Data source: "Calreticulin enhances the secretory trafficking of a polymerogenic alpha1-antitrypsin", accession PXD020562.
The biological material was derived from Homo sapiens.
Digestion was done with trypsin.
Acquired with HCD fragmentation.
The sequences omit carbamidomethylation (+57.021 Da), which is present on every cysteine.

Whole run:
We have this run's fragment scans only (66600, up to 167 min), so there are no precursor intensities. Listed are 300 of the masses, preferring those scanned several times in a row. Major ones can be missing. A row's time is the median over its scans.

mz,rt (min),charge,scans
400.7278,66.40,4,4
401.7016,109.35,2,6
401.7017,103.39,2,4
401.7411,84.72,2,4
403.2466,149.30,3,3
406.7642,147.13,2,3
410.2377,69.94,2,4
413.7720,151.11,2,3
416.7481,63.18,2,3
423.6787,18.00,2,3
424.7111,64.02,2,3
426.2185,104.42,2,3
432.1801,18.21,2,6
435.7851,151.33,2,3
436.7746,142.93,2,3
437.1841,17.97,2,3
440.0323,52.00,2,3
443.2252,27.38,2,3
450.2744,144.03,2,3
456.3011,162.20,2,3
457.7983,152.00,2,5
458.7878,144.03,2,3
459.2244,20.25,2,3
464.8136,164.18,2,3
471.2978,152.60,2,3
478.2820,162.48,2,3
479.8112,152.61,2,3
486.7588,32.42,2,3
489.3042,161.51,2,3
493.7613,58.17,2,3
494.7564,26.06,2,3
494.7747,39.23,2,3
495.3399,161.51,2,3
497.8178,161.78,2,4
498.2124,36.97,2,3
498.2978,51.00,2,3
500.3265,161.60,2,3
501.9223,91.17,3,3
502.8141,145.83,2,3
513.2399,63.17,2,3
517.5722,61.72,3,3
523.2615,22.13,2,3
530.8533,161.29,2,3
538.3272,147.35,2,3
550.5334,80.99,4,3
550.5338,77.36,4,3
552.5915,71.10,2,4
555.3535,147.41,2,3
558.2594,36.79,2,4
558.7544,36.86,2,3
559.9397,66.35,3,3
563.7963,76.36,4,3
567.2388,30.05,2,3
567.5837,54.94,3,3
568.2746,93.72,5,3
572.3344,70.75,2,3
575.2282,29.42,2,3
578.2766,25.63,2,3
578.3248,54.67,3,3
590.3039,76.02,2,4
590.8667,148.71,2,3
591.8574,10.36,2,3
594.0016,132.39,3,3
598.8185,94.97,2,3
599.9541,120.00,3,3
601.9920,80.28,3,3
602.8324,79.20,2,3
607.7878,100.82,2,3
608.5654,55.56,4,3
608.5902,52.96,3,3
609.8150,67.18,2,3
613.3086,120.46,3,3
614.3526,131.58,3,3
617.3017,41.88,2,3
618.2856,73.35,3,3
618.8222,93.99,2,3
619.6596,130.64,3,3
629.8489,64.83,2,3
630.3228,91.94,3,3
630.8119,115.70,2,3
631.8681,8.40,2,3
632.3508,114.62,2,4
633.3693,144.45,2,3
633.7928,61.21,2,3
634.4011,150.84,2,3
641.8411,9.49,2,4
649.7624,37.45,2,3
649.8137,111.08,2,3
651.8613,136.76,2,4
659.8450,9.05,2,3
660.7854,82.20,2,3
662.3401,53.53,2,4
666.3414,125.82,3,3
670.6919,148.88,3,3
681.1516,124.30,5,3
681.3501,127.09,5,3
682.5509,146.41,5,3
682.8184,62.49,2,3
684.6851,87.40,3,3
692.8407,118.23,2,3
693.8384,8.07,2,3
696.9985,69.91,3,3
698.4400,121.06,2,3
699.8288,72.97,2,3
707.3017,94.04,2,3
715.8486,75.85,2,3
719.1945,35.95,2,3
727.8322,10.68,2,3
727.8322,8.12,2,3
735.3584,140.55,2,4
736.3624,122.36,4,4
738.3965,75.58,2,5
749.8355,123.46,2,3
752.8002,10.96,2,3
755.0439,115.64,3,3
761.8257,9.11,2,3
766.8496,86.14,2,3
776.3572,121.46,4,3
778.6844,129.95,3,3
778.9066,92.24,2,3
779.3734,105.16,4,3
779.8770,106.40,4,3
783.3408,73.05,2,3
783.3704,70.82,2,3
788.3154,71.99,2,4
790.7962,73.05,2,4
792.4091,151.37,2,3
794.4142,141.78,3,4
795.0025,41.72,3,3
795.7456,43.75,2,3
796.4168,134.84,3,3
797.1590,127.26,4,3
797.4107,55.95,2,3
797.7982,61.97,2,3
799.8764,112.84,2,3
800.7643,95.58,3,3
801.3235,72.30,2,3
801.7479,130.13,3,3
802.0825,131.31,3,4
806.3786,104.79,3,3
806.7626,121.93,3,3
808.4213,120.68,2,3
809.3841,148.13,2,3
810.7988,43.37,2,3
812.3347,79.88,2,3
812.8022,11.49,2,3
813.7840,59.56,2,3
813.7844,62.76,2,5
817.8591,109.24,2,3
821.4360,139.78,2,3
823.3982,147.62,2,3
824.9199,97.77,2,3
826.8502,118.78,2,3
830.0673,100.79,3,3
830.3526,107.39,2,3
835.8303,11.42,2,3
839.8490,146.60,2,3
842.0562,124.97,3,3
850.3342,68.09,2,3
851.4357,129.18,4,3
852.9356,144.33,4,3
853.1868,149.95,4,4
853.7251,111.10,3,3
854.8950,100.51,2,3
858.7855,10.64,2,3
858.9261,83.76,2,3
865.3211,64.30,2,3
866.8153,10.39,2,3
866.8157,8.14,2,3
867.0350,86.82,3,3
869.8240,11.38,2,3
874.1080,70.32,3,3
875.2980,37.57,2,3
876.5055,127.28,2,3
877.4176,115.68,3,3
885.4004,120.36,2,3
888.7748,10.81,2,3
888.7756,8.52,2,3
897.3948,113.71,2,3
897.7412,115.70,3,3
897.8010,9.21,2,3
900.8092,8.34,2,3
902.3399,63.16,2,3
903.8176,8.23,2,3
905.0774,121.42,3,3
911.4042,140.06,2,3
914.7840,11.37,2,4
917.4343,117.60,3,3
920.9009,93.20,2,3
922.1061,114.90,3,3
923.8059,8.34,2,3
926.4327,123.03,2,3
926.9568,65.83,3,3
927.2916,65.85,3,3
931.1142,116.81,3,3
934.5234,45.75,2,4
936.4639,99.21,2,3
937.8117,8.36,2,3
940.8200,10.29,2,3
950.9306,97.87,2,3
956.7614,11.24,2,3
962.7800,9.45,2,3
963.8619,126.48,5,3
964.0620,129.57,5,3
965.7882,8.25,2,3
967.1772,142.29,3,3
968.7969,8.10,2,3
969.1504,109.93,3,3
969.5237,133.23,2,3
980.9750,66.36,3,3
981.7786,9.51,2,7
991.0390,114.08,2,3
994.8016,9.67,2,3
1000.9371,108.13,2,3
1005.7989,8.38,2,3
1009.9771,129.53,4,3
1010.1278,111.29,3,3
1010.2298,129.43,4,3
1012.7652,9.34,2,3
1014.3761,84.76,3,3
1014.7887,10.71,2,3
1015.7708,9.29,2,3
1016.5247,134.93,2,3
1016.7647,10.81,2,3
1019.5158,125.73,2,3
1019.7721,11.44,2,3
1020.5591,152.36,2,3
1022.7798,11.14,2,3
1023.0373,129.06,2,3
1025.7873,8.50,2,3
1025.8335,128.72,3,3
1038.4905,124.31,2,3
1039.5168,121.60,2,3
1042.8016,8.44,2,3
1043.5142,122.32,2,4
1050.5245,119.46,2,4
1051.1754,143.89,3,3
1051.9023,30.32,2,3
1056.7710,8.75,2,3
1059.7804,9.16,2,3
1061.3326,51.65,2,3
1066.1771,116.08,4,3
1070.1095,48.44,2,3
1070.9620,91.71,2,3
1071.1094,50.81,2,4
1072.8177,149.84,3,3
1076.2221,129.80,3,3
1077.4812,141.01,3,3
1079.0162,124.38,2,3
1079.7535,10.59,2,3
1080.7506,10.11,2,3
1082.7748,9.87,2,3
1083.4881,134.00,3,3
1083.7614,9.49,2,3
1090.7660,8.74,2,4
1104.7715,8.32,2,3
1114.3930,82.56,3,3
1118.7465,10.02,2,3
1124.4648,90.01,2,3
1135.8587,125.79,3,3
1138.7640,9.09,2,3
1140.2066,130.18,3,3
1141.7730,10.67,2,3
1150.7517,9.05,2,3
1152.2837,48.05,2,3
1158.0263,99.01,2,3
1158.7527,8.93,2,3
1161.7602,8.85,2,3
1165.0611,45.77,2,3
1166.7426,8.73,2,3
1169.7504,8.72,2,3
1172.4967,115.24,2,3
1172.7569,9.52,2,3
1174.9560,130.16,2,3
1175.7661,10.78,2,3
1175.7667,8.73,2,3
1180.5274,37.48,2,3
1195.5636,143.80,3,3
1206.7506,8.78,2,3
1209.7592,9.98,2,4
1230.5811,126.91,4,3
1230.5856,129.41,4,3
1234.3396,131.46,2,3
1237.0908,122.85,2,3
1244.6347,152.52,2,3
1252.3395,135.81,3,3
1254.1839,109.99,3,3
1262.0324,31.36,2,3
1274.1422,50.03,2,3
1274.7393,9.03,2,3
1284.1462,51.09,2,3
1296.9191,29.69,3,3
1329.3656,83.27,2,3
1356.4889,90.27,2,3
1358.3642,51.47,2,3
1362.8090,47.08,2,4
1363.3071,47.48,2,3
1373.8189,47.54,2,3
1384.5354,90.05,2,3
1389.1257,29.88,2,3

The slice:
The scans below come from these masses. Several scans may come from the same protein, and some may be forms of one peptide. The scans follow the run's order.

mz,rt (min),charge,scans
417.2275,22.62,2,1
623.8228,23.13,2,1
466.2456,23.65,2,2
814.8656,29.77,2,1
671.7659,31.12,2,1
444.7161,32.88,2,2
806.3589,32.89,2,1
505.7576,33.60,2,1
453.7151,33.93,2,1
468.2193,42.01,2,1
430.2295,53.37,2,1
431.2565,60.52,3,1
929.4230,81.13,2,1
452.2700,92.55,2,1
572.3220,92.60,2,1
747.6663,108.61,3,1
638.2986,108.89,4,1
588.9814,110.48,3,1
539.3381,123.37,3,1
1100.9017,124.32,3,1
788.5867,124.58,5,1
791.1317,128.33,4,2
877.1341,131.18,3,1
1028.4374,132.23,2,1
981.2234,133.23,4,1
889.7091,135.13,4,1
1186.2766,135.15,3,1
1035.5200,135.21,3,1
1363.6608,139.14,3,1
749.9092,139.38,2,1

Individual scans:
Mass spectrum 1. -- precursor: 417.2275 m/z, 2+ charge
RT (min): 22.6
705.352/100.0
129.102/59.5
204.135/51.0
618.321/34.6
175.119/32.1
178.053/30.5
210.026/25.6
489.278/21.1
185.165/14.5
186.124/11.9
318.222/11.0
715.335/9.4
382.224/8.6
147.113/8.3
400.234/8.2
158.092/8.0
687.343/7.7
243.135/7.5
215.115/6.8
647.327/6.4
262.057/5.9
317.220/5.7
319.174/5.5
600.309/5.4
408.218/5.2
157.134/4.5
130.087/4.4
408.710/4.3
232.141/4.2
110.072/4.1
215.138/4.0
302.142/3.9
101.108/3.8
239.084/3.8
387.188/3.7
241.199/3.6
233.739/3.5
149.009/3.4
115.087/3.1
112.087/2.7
Likeliest peptide: KSEGLSGR (very high)
Protein: Pachytene checkpoint protein 2 homolog (TRIP13, Q15645)
Fragment assignments:
a1 101.11
Imm-R-NH3 112.09
y1-NH3 158.09
y1 175.12
y2-NH3 215.12
y2 232.14
y3-NH3 302.14
y3 319.17
int. SEGL 387.19
precursor-H2O++ 408.22
precursor-NH3++ 408.71
y5 489.28
y6-H2O 600.31
y6 618.32
y7-H2O 687.34
y7 705.35

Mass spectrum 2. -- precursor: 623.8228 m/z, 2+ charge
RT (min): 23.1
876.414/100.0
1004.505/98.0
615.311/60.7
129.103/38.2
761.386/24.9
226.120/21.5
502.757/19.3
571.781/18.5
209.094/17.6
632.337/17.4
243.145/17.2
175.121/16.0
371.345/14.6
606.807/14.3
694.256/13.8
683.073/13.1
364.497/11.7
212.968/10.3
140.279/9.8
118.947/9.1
Likeliest peptide: NKKDELQSER (very high)
Protein: Structural maintenance of chromosomes protein 3 (SMC3, Q9UQE7)
Fragment assignments:
y1 175.12
b2-NH3 226.12
b2 243.15
y8++ 502.76
b5 615.31
y5 632.34
y6 761.39
y7 876.41
y8 1004.51

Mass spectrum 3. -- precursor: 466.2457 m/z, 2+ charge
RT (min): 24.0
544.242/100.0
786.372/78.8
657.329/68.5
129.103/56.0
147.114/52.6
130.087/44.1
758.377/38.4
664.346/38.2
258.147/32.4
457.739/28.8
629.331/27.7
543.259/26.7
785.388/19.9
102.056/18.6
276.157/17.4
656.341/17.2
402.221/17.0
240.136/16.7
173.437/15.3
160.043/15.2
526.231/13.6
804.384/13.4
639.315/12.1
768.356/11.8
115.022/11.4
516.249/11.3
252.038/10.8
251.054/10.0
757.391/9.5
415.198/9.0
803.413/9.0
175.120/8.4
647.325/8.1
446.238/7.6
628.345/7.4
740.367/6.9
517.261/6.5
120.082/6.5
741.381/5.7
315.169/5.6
Likeliest peptide: QREELEK (very high)
Protein: Disabled homolog 1 (DAB1, O75553) (or a close relative)
Fragment assignments:
Imm-E 102.06
y1-H2O 129.10
y1-NH3 130.09
y1 147.11
y2-H2O 258.15
y2 276.16
y5-H2O++ 315.17
y6++ 402.22
int. REE 415.20
precursor-NH3++ 457.74
b4-NH3 526.23
b4 543.26
a5 628.35
y5-H2O 629.33
b5-NH3 639.32
y5 647.33
b5 656.34
a6 757.39
b6-NH3 768.36
b6 785.39
y6 803.41

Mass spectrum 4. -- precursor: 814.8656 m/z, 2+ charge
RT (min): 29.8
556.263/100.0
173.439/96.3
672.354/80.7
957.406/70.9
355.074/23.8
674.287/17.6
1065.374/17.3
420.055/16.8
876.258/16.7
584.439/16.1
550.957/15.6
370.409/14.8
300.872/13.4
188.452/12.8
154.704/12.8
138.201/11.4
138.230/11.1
Likeliest peptide: EEGSRDPADPSQQGR (low)
Protein: Pleckstrin homology domain-containing family G member 3 (PLEKHG3, A1L390), if the peptide is right
Fragment assignments:
y6 672.35
b6 674.29
b9 957.41

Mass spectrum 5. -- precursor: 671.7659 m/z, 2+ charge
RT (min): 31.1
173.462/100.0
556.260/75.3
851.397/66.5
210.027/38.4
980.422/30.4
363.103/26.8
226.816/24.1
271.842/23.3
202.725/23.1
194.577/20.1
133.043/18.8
Likeliest peptide: SDCESQECVTK (low)
Protein: LanC-like protein 2 (LANCL2, Q9NS86), if the peptide is right
Fragment assignments:
Imm-C(cam) 133.04
b3 363.10
y7 851.40
y8 980.42

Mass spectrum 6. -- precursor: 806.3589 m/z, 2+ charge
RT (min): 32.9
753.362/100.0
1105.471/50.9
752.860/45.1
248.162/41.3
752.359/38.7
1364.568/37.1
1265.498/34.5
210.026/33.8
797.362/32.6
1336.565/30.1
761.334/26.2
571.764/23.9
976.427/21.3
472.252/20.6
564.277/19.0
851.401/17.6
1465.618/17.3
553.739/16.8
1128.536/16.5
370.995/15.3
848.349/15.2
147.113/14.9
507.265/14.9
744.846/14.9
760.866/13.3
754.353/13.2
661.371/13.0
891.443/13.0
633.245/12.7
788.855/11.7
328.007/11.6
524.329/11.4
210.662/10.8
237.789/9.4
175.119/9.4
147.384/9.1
Likeliest peptide: LRSDCESQECVTK (very high)
Protein: LanC-like protein 2 (LANCL2, Q9NS86)
Fragment assignments:
y1 147.11
y2 248.16
b4 472.25
y4 507.27
b10++ 633.25
b6 761.33
precursor-H2O++ 797.36
b7 848.35
y7 851.40
b8 976.43
b9 1105.47
b10 1265.50
a11 1336.57
b11 1364.57
b12 1465.62

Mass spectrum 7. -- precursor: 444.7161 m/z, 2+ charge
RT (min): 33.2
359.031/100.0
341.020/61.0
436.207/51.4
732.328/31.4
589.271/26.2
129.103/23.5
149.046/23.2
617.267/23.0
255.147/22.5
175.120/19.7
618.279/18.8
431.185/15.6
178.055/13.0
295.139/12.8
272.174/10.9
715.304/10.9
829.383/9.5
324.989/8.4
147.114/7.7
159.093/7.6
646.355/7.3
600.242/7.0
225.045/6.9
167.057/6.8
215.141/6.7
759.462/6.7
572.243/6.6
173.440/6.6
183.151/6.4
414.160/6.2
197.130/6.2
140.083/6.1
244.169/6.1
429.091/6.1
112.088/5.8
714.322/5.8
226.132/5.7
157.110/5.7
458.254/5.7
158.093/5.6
Likeliest peptide: RGGCWPR (very high)
Protein: Mitochondrial inner membrane m-AAA protease component AFG3L2 (AFG3L2, Q9Y4W6)
Fragment assignments:
Imm-R-NH3 112.09
y1-H2O 157.11
y1-NH3 158.09
Imm-W 159.09
y1 175.12
y2-NH3 255.15
y2 272.17
b4-NH3 414.16
b4 431.19
precursor-NH3++ 436.21
y3 458.25
a5 589.27
b5-NH3 600.24
b5 617.27
y4 618.28
b6 714.32
y6-NH3 715.30
y6 732.33

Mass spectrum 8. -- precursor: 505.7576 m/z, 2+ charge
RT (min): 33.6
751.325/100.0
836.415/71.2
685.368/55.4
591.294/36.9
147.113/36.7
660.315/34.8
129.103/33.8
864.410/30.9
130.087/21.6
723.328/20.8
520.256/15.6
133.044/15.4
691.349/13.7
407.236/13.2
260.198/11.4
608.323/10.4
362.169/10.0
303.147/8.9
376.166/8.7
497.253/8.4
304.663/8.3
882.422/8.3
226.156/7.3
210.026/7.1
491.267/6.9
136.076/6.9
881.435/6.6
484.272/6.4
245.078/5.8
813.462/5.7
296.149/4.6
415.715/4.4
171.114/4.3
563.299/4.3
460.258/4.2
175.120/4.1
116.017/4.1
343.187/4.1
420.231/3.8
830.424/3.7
Likeliest peptide: YRAEACIK (very high)
Protein: Unconventional myosin-VI (MYO6, Q9UM54)
Fragment assignments:
y1-H2O 129.10
y1-NH3 130.09
Imm-C(cam) 133.04
Imm-Y 136.08
y1 147.11
y2 260.20
b5++ 296.15
b2-NH3 303.15
b6++ 376.17
y7-NH3++ 415.72
y3 420.23
y4 491.27
precursor-NH3++ 497.25
b4 520.26
a5 563.30
b5 591.29
y6 691.35
a6 723.33
b6 751.33
y7-NH3 830.42
a7 836.42
b7 864.41

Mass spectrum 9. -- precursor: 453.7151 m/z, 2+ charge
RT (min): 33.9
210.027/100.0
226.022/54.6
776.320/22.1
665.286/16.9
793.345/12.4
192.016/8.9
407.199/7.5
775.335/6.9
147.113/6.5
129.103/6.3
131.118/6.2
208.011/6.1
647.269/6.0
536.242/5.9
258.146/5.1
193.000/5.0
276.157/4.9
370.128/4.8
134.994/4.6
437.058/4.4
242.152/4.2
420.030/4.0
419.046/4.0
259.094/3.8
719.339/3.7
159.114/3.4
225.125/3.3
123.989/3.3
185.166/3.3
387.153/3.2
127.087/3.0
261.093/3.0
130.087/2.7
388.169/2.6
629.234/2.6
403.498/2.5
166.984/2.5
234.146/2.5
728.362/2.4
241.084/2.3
Likeliest peptide: IQEEMEK (very high)
Protein: Unconventional myosin-VI (MYO6, Q9UM54)
Fragment assignments:
y1-H2O 129.10
y1-NH3 130.09
y1 147.11
b2-NH3 225.13
b2 242.15
y2-H2O 258.15
y2 276.16
int. QEE 387.15
y6-H2O++ 388.17
y3 407.20
y4 536.24
y5-H2O 647.27
y5 665.29
y6-H2O 775.34
y6-NH3 776.32
y6 793.35

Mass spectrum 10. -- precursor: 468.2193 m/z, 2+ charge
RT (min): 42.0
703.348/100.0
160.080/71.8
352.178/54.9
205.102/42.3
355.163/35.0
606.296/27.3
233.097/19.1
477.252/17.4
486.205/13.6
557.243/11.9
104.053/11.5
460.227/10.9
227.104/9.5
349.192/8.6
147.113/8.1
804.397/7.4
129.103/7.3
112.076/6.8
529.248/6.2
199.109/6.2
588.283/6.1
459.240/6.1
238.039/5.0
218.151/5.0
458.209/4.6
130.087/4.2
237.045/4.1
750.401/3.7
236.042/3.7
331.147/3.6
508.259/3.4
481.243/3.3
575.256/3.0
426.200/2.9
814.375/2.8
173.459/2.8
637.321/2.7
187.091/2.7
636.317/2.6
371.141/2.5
Likeliest peptide: MTPEQMAK (very high)
Protein: Unconventional myosin-VI (MYO6, Q9UM54)
Fragment assignments:
Imm-M 104.05
y1-H2O 129.10
y1-NH3 130.09
y1 147.11
int. TP 199.11
a2 205.10
y2 218.15
int. PE 227.10
b2 233.10
int. QMA 331.15
y3 349.19
y6++ 352.18
int. PEQ 355.16
y4-H2O 459.24
y4-NH3 460.23
y4 477.25
int. PEQM 486.21
int. PEQMA 557.24
y5-H2O 588.28
y5 606.30
y6 703.35
y7 804.40

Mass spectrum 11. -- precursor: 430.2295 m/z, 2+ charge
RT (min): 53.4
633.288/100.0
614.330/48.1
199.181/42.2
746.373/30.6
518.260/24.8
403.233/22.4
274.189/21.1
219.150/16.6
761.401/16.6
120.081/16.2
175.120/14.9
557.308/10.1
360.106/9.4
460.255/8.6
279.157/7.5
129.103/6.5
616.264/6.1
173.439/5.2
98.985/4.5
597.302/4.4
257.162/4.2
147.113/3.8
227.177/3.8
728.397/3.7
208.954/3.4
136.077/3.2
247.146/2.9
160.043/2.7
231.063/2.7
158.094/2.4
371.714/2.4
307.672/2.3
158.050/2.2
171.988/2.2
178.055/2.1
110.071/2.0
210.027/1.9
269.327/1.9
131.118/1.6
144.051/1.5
Likeliest peptide: LIDDEVR (very high)
Protein: Mitochondrial inner membrane m-AAA protease component AFG3L2 (AFG3L2, Q9Y4W6)
Fragment assignments:
y1-NH3 158.09
y1 175.12
a2 199.18
b2 227.18
int. DD 231.06
y2-NH3 257.16
y2 274.19
int. DDE 360.11
y3 403.23
y4 518.26
y5-NH3 616.26
y5 633.29
y6 746.37

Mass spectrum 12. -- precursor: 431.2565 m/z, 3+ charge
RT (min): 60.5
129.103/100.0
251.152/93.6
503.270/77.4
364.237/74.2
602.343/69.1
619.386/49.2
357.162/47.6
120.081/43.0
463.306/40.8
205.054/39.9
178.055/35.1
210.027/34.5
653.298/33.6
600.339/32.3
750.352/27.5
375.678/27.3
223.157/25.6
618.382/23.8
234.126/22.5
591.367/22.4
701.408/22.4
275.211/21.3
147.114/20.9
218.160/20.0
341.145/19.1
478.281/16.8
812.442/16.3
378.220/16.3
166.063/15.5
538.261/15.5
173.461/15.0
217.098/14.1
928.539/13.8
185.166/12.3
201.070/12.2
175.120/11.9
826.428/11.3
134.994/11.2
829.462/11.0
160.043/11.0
Likeliest peptide: LHIVQVVCK(cr)K (high)
Protein: Chloride intracellular channel protein 1 (CLIC1, O00299)
Fragment assignments:
y1-H2O 129.10
y1 147.11
a2 223.16
b2 251.15
b3 364.24
b4 463.31
int. HIVQ 478.28
y3 503.27
b5 591.37
y4 602.34
y5 701.41
y6-NH3 812.44
y6 829.46
y7 928.54

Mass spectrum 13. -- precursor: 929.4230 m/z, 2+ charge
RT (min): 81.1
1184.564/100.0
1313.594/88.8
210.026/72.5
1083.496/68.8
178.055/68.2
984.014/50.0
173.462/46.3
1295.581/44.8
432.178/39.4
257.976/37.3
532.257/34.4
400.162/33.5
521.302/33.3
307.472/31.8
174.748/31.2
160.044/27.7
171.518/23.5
Likeliest peptide: SSQEIETSSCLDSLSSK (high)
Protein: Signal-induced proliferation-associated 1-like protein 1 (SIPA1L1, O43166)
Fragment assignments:
b4 432.18
y5 521.30
y10 1083.50
y11 1184.56
y12-H2O 1295.58
y12 1313.59

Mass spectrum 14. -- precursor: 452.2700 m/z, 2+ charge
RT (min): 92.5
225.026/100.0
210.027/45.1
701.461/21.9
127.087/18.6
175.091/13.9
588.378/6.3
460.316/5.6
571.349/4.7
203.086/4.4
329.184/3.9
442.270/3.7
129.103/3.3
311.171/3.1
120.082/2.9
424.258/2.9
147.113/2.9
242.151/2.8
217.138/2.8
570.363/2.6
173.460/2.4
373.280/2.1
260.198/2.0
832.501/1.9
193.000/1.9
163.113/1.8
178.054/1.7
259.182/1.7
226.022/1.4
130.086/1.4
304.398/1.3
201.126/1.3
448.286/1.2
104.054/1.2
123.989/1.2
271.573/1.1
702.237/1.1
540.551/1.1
Likeliest peptide: AMLQSLLK (very high)
Protein: Unconventional myosin-VI (MYO6, Q9UM54)
Fragment assignments:
Imm-M 104.05
y1-H2O 129.10
y1-NH3 130.09
y1 147.11
a2 175.09
b2 203.09
y2 260.20
int. LQS-H2O 311.17
int. LQS 329.18
y3 373.28
int. LQSL 442.27
y4 460.32
y5-H2O 570.36
y5-NH3 571.35
y5 588.38
y6 701.46
y7 832.50

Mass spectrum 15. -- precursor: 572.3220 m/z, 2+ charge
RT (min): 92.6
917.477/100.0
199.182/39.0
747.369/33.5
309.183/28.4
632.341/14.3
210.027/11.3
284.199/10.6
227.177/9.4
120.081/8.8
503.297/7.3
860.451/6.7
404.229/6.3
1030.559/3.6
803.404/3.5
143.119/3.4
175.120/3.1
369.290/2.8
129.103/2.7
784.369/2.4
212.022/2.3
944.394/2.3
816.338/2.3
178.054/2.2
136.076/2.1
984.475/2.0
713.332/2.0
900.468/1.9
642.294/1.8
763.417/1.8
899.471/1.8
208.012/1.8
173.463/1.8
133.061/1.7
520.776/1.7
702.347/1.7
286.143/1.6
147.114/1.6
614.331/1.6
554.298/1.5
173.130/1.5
Likeliest peptide: LIGIDEVSAAR (very high)
Protein: Disabled homolog 1 (DAB1, O75553)
Fragment assignments:
y1 175.12
a2 199.18
b2 227.18
b3 284.20
int. GID 286.14
y4 404.23
y5 503.30
y6-H2O 614.33
y6 632.34
y7 747.37
y8 860.45
y9-H2O 899.47
y9-H2O iso1 900.47
y9 917.48
y10 1030.56

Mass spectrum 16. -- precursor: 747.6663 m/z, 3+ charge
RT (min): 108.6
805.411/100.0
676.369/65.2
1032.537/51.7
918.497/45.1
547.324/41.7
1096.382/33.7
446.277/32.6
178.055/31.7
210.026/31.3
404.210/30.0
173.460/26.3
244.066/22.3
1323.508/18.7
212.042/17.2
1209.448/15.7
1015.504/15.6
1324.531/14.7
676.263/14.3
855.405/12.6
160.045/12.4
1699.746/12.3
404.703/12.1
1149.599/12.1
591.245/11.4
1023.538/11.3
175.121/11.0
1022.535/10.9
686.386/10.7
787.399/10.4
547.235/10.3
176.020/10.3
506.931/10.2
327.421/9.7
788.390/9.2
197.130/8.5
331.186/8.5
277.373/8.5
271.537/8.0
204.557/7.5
Likeliest peptide: GKDDMEMCELNLEETGLTR (very high)
Protein: Unconventional myosin-VI (MYO6, Q9UM54)
Fragment assignments:
y1 175.12
y4 446.28
y5 547.32
b6 676.26
y6 676.37
y7-H2O 787.40
y7-NH3 788.39
y7 805.41
y8 918.50
y9-NH3 1015.50
y9 1032.54
b9 1096.38
b10 1209.45
b11 1323.51

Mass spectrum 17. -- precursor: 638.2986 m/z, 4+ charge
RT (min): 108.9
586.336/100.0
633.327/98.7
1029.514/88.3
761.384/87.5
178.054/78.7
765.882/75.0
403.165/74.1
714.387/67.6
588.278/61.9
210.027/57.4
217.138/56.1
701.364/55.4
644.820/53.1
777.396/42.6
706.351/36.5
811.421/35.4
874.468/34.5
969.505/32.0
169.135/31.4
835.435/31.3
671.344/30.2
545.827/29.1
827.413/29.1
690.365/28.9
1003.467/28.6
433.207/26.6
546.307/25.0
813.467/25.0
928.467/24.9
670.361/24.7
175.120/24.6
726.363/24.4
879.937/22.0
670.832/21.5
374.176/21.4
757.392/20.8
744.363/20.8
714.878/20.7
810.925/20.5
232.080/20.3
Likeliest peptide: DTINTSCDIELLAACREEFHR (high)
Protein: Unconventional myosin-VI (MYO6, Q9UM54)
Fragment assignments:
y1 175.12
y9++ 588.28
y10++ 644.82
y11++ 701.36
y12++ 765.88
y14++ 879.94
y16++ 1003.47

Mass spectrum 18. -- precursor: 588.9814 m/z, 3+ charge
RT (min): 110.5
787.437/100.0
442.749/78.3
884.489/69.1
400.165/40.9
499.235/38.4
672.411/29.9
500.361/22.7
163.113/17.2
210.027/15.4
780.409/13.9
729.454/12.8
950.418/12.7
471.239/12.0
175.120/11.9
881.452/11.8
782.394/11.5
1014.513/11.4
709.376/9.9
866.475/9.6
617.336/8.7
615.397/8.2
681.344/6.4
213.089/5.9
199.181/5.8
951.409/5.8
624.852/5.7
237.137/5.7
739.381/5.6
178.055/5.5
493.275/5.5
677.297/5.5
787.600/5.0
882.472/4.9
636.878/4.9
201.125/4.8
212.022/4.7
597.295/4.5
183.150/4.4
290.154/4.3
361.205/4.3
Likeliest peptide: FDHVPLATPN(deam)GDVLIR (very high)
Protein: ATP-binding cassette sub-family D member 3 (ABCD3, P28288)
Fragment assignments:
y1 175.12
int. PN(deam) 213.09
int. HV 237.14
b3 400.17
y8++ 442.75
a4 471.24
y9++ 493.28
b4 499.24
y4 500.36
int. PN(deam)GDVL 597.30
y5 615.40
y12-H2O++ 624.85
y6 672.41
b6 709.38
b14++ 739.38
b7 780.41
y7 787.44
y8-H2O 866.48
b8 881.45
y8 884.49

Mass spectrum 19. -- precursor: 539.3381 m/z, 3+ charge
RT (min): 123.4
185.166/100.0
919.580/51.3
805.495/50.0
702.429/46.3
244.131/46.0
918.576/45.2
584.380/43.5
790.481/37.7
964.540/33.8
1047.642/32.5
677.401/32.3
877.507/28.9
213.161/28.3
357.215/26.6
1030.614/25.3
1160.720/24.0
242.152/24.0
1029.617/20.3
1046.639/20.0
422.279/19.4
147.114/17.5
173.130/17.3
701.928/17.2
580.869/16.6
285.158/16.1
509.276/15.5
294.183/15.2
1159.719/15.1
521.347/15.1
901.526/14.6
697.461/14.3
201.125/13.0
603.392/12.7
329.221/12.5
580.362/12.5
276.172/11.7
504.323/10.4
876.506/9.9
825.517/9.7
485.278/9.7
Likeliest peptide: VISGVLQLGNIVFKK at M+1 (high)
Protein: Myosin-9 (MYH9, P35579)
Fragment assignments:
y1 147.11
int. IS-CO 173.13
a2 185.17
int. IS 201.13
b2 213.16
int. LQ 242.15
int. SGV 244.13
int. FK 276.17
int. LGN 285.16
a4 329.22
b4 357.22
y3 422.28
y4-NH3 504.32
y4 521.35
y10++ 580.36
y10++ iso1 580.87
y13++ 701.93
y13++ iso1 702.43
y7 805.50
y8 918.58
y8 iso1 919.58
b10-NH3 964.54
y9-NH3 1029.62
y9-NH3 iso1 1030.61
y9 1046.64
y9 iso1 1047.64
y10 1159.72
y10 iso1 1160.72

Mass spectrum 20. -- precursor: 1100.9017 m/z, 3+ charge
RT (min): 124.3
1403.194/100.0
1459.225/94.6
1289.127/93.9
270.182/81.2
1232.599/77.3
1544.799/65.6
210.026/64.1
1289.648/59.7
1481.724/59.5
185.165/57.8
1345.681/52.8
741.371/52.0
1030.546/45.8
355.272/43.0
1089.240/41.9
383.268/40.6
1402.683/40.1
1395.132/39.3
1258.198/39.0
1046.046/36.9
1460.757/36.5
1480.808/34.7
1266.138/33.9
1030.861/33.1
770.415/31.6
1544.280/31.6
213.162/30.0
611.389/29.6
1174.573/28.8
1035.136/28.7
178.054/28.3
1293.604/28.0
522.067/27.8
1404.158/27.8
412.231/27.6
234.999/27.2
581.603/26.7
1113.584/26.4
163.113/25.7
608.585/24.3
Likeliest peptide: LVGILDILDEENRLPQ(deam)PSDQHFTSAVHQK (moderate) or LVGILDILDEEN(deam)RLPQPSDQHFTSAVHQK (very low)
Protein: Unconventional myosin-VI (MYO6, Q9UM54)
Fragment assignments (best match):
a2 185.17
b2 213.16
b3 270.18
a4 355.27
b4 383.27
y3 412.23
b6 611.39
y13++ 741.37
y7 770.42
y18++ 1046.05
y21++ 1232.60
b22++ 1266.14
y22++ 1289.13
y23++ 1345.68
y24++ 1403.19
b13 1480.81
y13 1481.72
y27++ 1544.80

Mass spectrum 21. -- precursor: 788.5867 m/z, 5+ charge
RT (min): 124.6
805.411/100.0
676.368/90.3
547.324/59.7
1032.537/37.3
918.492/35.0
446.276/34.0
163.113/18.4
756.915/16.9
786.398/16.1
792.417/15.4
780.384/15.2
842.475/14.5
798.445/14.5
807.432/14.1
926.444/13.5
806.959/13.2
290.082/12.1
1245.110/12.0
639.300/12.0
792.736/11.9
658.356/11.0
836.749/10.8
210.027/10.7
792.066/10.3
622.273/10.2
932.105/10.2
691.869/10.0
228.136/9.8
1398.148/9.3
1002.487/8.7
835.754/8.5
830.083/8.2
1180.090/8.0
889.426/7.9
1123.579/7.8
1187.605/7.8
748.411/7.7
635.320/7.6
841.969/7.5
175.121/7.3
Relative to scan 16, this peptide measures about 1697.92 Da heavier. The peaks in common include that scan's y1, y4, y5, y6, y7, y8 and y9.
Likeliest peptide: QMELHPDKPPILLVAGKDDM(ox)EMCELNLEETGLTR (moderate) or QMELHPDKPPILLVAGKDDMEM(ox)CELNLEETGLTR (very low)
Protein: Unconventional myosin-VI (MYO6, Q9UM54)
Fragment assignments (best match):
y1 175.12
int. LN 228.14
int. CE 290.08
y4 446.28
y5 547.32
b5-NH3 622.27
b11-NH3++ 635.32
b5 639.30
y6-H2O 658.36
y6 676.37
b12-NH3++ 691.87
b13-NH3++ 748.41
b13++ 756.92
b21+++ 792.07
y7 805.41
b22+++ 835.75
b15++ 841.97
b15++ iso1 842.48
y8 918.49
b24+++ 932.11
y9 1032.54
b21++ 1187.61

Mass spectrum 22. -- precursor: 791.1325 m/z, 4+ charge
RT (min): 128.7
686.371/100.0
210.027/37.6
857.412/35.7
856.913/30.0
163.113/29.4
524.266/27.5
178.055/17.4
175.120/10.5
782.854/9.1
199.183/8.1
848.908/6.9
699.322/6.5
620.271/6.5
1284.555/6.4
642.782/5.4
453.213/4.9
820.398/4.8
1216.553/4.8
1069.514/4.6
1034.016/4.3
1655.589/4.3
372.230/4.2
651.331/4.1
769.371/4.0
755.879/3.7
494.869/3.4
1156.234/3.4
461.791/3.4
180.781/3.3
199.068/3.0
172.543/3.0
Likeliest peptide: unknown

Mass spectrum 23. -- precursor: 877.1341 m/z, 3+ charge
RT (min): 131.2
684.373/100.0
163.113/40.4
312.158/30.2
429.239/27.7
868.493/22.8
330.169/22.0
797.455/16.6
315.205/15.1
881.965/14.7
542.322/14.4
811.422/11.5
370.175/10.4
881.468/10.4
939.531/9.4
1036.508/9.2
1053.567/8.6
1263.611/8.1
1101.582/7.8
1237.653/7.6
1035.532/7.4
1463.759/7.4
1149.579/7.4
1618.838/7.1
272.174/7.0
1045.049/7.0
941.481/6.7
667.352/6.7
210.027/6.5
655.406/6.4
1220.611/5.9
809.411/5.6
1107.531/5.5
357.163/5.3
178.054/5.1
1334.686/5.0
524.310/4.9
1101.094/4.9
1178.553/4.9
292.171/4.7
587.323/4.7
Likeliest peptide: DTIVLLCK(cr)PEPELNAAIPSANPAK (moderate)
Protein: Programmed cell death 6-interacting protein (PDCD6IP, Q8WUM4), if the peptide is right
Fragment assignments:
b3-H2O 312.16
y3 315.21
b3 330.17
int. CK(cr) 357.16
int. PSAN 370.18
b4 429.24
b5-H2O 524.31
b5 542.32
y6 587.32
b6 655.41
y7-NH3 667.35
y7 684.37
y8 797.46
y9 868.49
b15++ 881.47
b15++ iso1 881.97
y10 939.53
y19-H2O++ 1035.53
y11 1053.57
b20++ 1101.09
b21-NH3++ 1149.58
b10-NH3 1220.61
b10 1237.65
b12 1463.76
y16 1618.84

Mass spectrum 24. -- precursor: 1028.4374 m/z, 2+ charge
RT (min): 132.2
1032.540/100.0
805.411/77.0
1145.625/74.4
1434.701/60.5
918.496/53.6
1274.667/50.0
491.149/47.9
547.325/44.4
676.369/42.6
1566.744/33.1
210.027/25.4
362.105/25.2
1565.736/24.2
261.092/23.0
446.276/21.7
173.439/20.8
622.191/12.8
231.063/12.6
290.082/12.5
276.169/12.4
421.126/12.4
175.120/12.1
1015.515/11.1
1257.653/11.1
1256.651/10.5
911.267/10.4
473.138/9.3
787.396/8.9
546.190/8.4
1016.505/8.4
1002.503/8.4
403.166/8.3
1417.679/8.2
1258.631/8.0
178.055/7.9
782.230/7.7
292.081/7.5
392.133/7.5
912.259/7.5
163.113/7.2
Relative to scan 16, the neutral mass is about 185.12 Da lighter. Shared peaks include that scan's y1, y4, y5, y6, y7, y8 and y9. Shifted by that mass: scan 16's b6 to 491.15 (b4 here), b9 to 911.27 (b7 here).
Likeliest peptide: DDMEMCELNLEETGLTR (very high)
Protein: Unconventional myosin-VI (MYO6, Q9UM54)
Fragment assignments:
y1 175.12
b2 231.06
int. ME 261.09
y2 276.17
int. CE 290.08
int. MC 292.08
b3 362.11
int. MEM 392.13
int. CEL 403.17
int. EMC 421.13
y4 446.28
b4-H2O 473.14
b4 491.15
y5 547.33
b5 622.19
y6 676.37
y7-H2O 787.40
y7 805.41
b7 911.27
y8 918.50
y9-NH3 1015.52
y9 1032.54
y10 1145.63
y11-H2O 1256.65
y11-NH3 1257.65
y11 1274.67
y12-NH3 1417.68
y12 1434.70
y13 1565.74
y13 iso1 1566.74

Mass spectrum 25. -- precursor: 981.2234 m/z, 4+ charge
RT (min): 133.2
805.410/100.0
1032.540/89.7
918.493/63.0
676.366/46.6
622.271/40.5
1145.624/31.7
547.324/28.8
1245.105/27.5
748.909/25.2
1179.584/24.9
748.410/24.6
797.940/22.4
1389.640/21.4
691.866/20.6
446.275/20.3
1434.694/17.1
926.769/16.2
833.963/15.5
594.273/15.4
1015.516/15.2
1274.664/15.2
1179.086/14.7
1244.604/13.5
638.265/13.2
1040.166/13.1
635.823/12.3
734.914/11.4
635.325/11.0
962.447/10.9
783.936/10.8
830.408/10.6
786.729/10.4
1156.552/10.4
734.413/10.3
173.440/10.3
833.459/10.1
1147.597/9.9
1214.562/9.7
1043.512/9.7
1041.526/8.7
Against scan 16, the neutral mass is about 1680.89 Da heavier. Shared peaks include scan 16's y4, y5, y6, y7, y8 and y9.
Likeliest peptide: (pyro)-QMELHPDKPPILLVAGKDDM(ox)EMCELNLEETGLTR (high) or (pyro)-QMELHPDKPPILLVAGKDDMEM(ox)CELNLEETGLTR (very low)
Protein: Unconventional myosin-VI (MYO6, Q9UM54)
Fragment assignments (best match):
y4 446.28
y5 547.32
a5 594.27
b5 622.27
b11++ 635.33
b11++ iso1 635.82
y6 676.37
b12++ 691.87
b13++ 748.41
b13++ iso1 748.91
b14++ 797.94
y7 805.41
b15++ 833.46
b15++ iso1 833.96
y8 918.49
b8 962.45
y9-NH3 1015.52
y9 1032.54
y10 1145.62
b10 1156.55
b21++ 1179.09
b21++ iso1 1179.58
b22++ 1244.60
b22++ iso1 1245.11
y11 1274.66
y12 1434.69

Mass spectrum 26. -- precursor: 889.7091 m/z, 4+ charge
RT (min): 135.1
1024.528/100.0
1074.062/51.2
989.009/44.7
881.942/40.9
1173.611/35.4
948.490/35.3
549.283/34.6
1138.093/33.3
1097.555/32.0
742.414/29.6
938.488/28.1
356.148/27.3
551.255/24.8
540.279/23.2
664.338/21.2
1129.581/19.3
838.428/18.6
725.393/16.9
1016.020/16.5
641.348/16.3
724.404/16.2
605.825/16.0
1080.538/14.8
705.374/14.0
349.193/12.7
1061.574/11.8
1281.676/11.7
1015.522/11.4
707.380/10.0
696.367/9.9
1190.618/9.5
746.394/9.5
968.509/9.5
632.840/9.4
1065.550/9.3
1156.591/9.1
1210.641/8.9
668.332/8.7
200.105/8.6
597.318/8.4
Likeliest peptide: QSKPVTTPEEIAQVATISANGDKEIGNIISDAMK (very high)
Protein: 60 kDa heat shock protein, mitochondrial (HSPD1, P10809)
Fragment assignments:
int. AQ 200.11
y3 349.19
int. PEE 356.15
b10-H2O++ 540.28
b10++ 549.28
y5 551.26
b11++ 605.83
b12++ 641.35
y6 664.34
int. PEEIAQ 668.33
b13-H2O++ 696.37
b13++ 705.37
b7-H2O 724.40
b7-NH3 725.39
b7 742.41
b14-NH3++ 746.39
y16++ 838.43
y17++ 881.94
y18++ 938.49
y9 948.49
b9 968.51
y19++ 989.01
y20-H2O++ 1015.52
y20-NH3++ 1016.02
y20++ 1024.53
y10 1061.57
y21-NH3++ 1065.55
y21++ 1074.06
b10-NH3 1080.54
b10 1097.56
y22-NH3++ 1129.58
y22++ 1138.09
y23++ 1173.61
y11 1190.62
b11 1210.64
b12 1281.68

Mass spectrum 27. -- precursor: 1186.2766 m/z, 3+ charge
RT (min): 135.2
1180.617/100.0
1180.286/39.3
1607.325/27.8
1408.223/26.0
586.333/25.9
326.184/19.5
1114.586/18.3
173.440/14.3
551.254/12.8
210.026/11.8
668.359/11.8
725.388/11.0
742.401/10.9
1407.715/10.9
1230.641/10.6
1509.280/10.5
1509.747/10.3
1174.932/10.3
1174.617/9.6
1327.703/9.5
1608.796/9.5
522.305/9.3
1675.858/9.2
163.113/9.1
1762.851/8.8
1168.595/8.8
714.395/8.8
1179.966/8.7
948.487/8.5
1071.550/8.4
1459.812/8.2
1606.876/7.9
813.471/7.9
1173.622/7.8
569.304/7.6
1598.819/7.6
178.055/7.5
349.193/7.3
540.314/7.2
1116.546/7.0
Likeliest peptide: QSKPVTTPEEIAQVATISAN(deam)GDKEIGNIISDAMK (low) or QSKPVTTPEEIAQ(deam)VATISANGDKEIGNIISDAMK (very low)
Protein: 60 kDa heat shock protein, mitochondrial (HSPD1, P10809), if the peptide is right
Fragment assignments (best match):
b3-H2O 326.18
y3 349.19
b5-H2O 522.31
b5 540.31
y5 551.25
b7-NH3 725.39
b7 742.40
y9 948.49
y32+++ 1114.59
precursor-H2O+++ 1180.29
precursor-NH3+++ 1180.62
y24++ 1230.64
y27++ 1408.22
y29++ 1509.28
y31-NH3++ 1598.82
y31++ 1607.33

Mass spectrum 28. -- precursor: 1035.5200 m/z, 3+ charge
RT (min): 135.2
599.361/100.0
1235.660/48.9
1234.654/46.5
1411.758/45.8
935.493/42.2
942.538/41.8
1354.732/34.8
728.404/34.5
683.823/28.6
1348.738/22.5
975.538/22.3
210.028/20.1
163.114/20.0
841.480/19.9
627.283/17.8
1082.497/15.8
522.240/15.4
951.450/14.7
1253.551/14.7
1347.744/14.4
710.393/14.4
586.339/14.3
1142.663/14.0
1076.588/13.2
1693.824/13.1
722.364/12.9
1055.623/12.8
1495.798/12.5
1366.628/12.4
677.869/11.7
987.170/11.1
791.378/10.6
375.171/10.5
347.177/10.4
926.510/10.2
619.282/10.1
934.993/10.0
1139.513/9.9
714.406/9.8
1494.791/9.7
Likeliest peptide: APHPTDGFQMGNIVDIGPDSLTIEPLNQK (high)
Protein: Unconventional myosin-VI (MYO6, Q9UM54)
Fragment assignments:
y5 599.36
b6 619.28
b12++ 627.28
y12++ 677.87
b13++ 683.82
y6-H2O 710.39
y6 728.40
y7 841.48
y17++ 926.51
y8 942.54
b9 951.45
y9 1055.62
b10 1082.50
b11 1139.51
y10 1142.66
y23-H2O++ 1234.65
b12 1253.55
y12 1354.73
b13 1366.63
y13 1411.76
b16 1693.82

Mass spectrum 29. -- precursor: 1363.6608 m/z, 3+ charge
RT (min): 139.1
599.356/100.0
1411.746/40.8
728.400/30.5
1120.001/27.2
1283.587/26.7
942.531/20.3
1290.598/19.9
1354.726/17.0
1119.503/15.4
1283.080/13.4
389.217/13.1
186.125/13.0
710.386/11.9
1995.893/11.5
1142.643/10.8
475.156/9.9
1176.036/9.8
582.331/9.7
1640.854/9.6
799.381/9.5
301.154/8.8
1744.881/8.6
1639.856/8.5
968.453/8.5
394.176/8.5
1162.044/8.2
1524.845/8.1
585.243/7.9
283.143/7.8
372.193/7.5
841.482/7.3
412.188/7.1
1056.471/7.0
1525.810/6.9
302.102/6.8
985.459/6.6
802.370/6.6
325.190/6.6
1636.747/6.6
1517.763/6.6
Against scan 28, this peptide measures about 984.42 Da heavier. The peaks in common include scan 28's y5, y6, y7, y8, y10, y12 and y13. Shifted by that mass, divided by the ion's charge: scan 28's b12++ to 1119.50 (b20++ here), b13++ to 1176.04 (b21++ here).
Likeliest peptide: (ac)-MEDGKPVWAPHPTDGFQMGNIVDIGPDSLTIEPLNQK (very high)
Protein: Unconventional myosin-VI (MYO6, Q9UM54)
Fragment assignments:
int. GK 186.13
int. DGK 301.15
int. EDG 302.10
int. PLN 325.19
y3-NH3 372.19
y3 389.22
b4 475.16
y5-NH3 582.33
b5-H2O 585.24
y5 599.36
y6-H2O 710.39
y6 728.40
b7 799.38
b14++ 802.37
y7 841.48
y8 942.53
b17++ 968.45
b8 985.46
b9 1056.47
b20++ 1119.50
b20++ iso1 1120.00
y10 1142.64
b21++ 1176.04
b23++ 1283.08
b23++ iso1 1283.59
b11 1290.60
y12 1354.73
y13 1411.75
y14 1524.85
y15 1639.86
y15 iso1 1640.85

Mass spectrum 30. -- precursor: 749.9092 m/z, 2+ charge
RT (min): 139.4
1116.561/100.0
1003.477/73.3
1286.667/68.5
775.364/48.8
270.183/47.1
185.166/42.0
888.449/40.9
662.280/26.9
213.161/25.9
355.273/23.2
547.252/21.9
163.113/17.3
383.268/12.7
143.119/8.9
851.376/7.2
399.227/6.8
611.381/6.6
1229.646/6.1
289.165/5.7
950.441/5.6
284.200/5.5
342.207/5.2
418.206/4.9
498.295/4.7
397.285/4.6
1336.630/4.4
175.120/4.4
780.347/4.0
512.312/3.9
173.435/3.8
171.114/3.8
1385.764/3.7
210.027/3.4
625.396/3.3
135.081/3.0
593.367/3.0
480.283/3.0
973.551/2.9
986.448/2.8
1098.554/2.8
Likeliest peptide: LVGILDILDEENR (very high)
Protein: Unconventional myosin-VI (MYO6, Q9UM54)
Fragment assignments:
int. GI-CO 143.12
int. GI 171.11
y1 175.12
a2 185.17
b2 213.16
b3 270.18
int. GIL 284.20
y2 289.17
int. ILD 342.21
a4 355.27
b4 383.27
int. GILD 399.23
y3 418.21
y4 547.25
b6-H2O 593.37
b6 611.38
y5 662.28
y6 775.36
y7 888.45
y8-NH3 986.45
y8 1003.48
y9-H2O 1098.55
y9 1116.56
y10 1229.65
y11 1286.67

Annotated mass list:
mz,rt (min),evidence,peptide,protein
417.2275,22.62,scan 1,KSEGLSGR,TRIP13
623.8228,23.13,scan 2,NKKDELQSER,SMC3
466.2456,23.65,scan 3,QREELEK,DAB1 (or a close relative)
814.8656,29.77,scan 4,EEGSRDPADPSQQGR (uncertain),"PLEKHG3, if the peptide is right"
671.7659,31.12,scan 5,SDCESQECVTK (uncertain),"LANCL2, if the peptide is right"
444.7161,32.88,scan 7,RGGCWPR,AFG3L2
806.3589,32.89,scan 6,LRSDCESQECVTK,LANCL2
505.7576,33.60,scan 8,YRAEACIK,MYO6
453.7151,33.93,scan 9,IQEEMEK,MYO6
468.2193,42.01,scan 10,MTPEQMAK,MYO6
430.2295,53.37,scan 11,LIDDEVR,AFG3L2
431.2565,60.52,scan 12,LHIVQVVCK(cr)K,CLIC1
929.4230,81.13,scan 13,SSQEIETSSCLDSLSSK,SIPA1L1
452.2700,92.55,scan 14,AMLQSLLK,MYO6
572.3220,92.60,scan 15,LIGIDEVSAAR,DAB1
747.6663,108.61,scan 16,GKDDMEMCELNLEETGLTR,MYO6
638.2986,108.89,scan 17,DTINTSCDIELLAACREEFHR,MYO6
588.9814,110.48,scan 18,FDHVPLATPN(deam)GDVLIR,ABCD3
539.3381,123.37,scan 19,VISGVLQLGNIVFKK at M+1,MYH9
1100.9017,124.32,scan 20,LVGILDILDEENRLPQ(deam)PSDQHFTSAVHQK (site uncertain),MYO6
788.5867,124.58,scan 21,QMELHPDKPPILLVAGKDDM(ox)EMCELNLEETGLTR (site uncertain),MYO6
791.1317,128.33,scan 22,unknown,-
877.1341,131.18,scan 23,DTIVLLCK(cr)PEPELNAAIPSANPAK (uncertain),"PDCD6IP, if the peptide is right"
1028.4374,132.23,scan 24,DDMEMCELNLEETGLTR,MYO6
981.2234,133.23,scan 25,(pyro)-QMELHPDKPPILLVAGKDDM(ox)EMCELNLEETGLTR (site uncertain),MYO6
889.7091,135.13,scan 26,QSKPVTTPEEIAQVATISANGDKEIGNIISDAMK,HSPD1
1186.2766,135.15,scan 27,QSKPVTTPEEIAQVATISAN(deam)GDKEIGNIISDAMK (only a guess),"HSPD1, if the peptide is right"
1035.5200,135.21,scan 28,APHPTDGFQMGNIVDIGPDSLTIEPLNQK,MYO6
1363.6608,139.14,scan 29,(ac)-MEDGKPVWAPHPTDGFQMGNIVDIGPDSLTIEPLNQK,MYO6
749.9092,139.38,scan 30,LVGILDILDEENR,MYO6

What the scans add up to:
- Scans 3 and 15: 2 peptides of Disabled homolog 1 (DAB1, O75553). These scans cover residues 46-56 and 166-172 of its 588 residues. 1 of the peptides could also come from a close relative.
- Scans 7 and 11: 2 peptides of Mitochondrial inner membrane m-AAA protease component AFG3L2 (AFG3L2, Q9Y4W6). These scans cover residues 11-17 and 696-702 of its 797 residues.
- Scans 8, 9, 10, 14, 16, 17, 20, 21, 24, 25, 28, 29 and 30: 12 peptides of Unconventional myosin-VI (MYO6, Q9UM54). These scans cover residues 1-37, 522-550, 812-819, 929-935, 1053-1060, 1096-1116, 1214-1247 and 1287-1294 of its 1294 residues.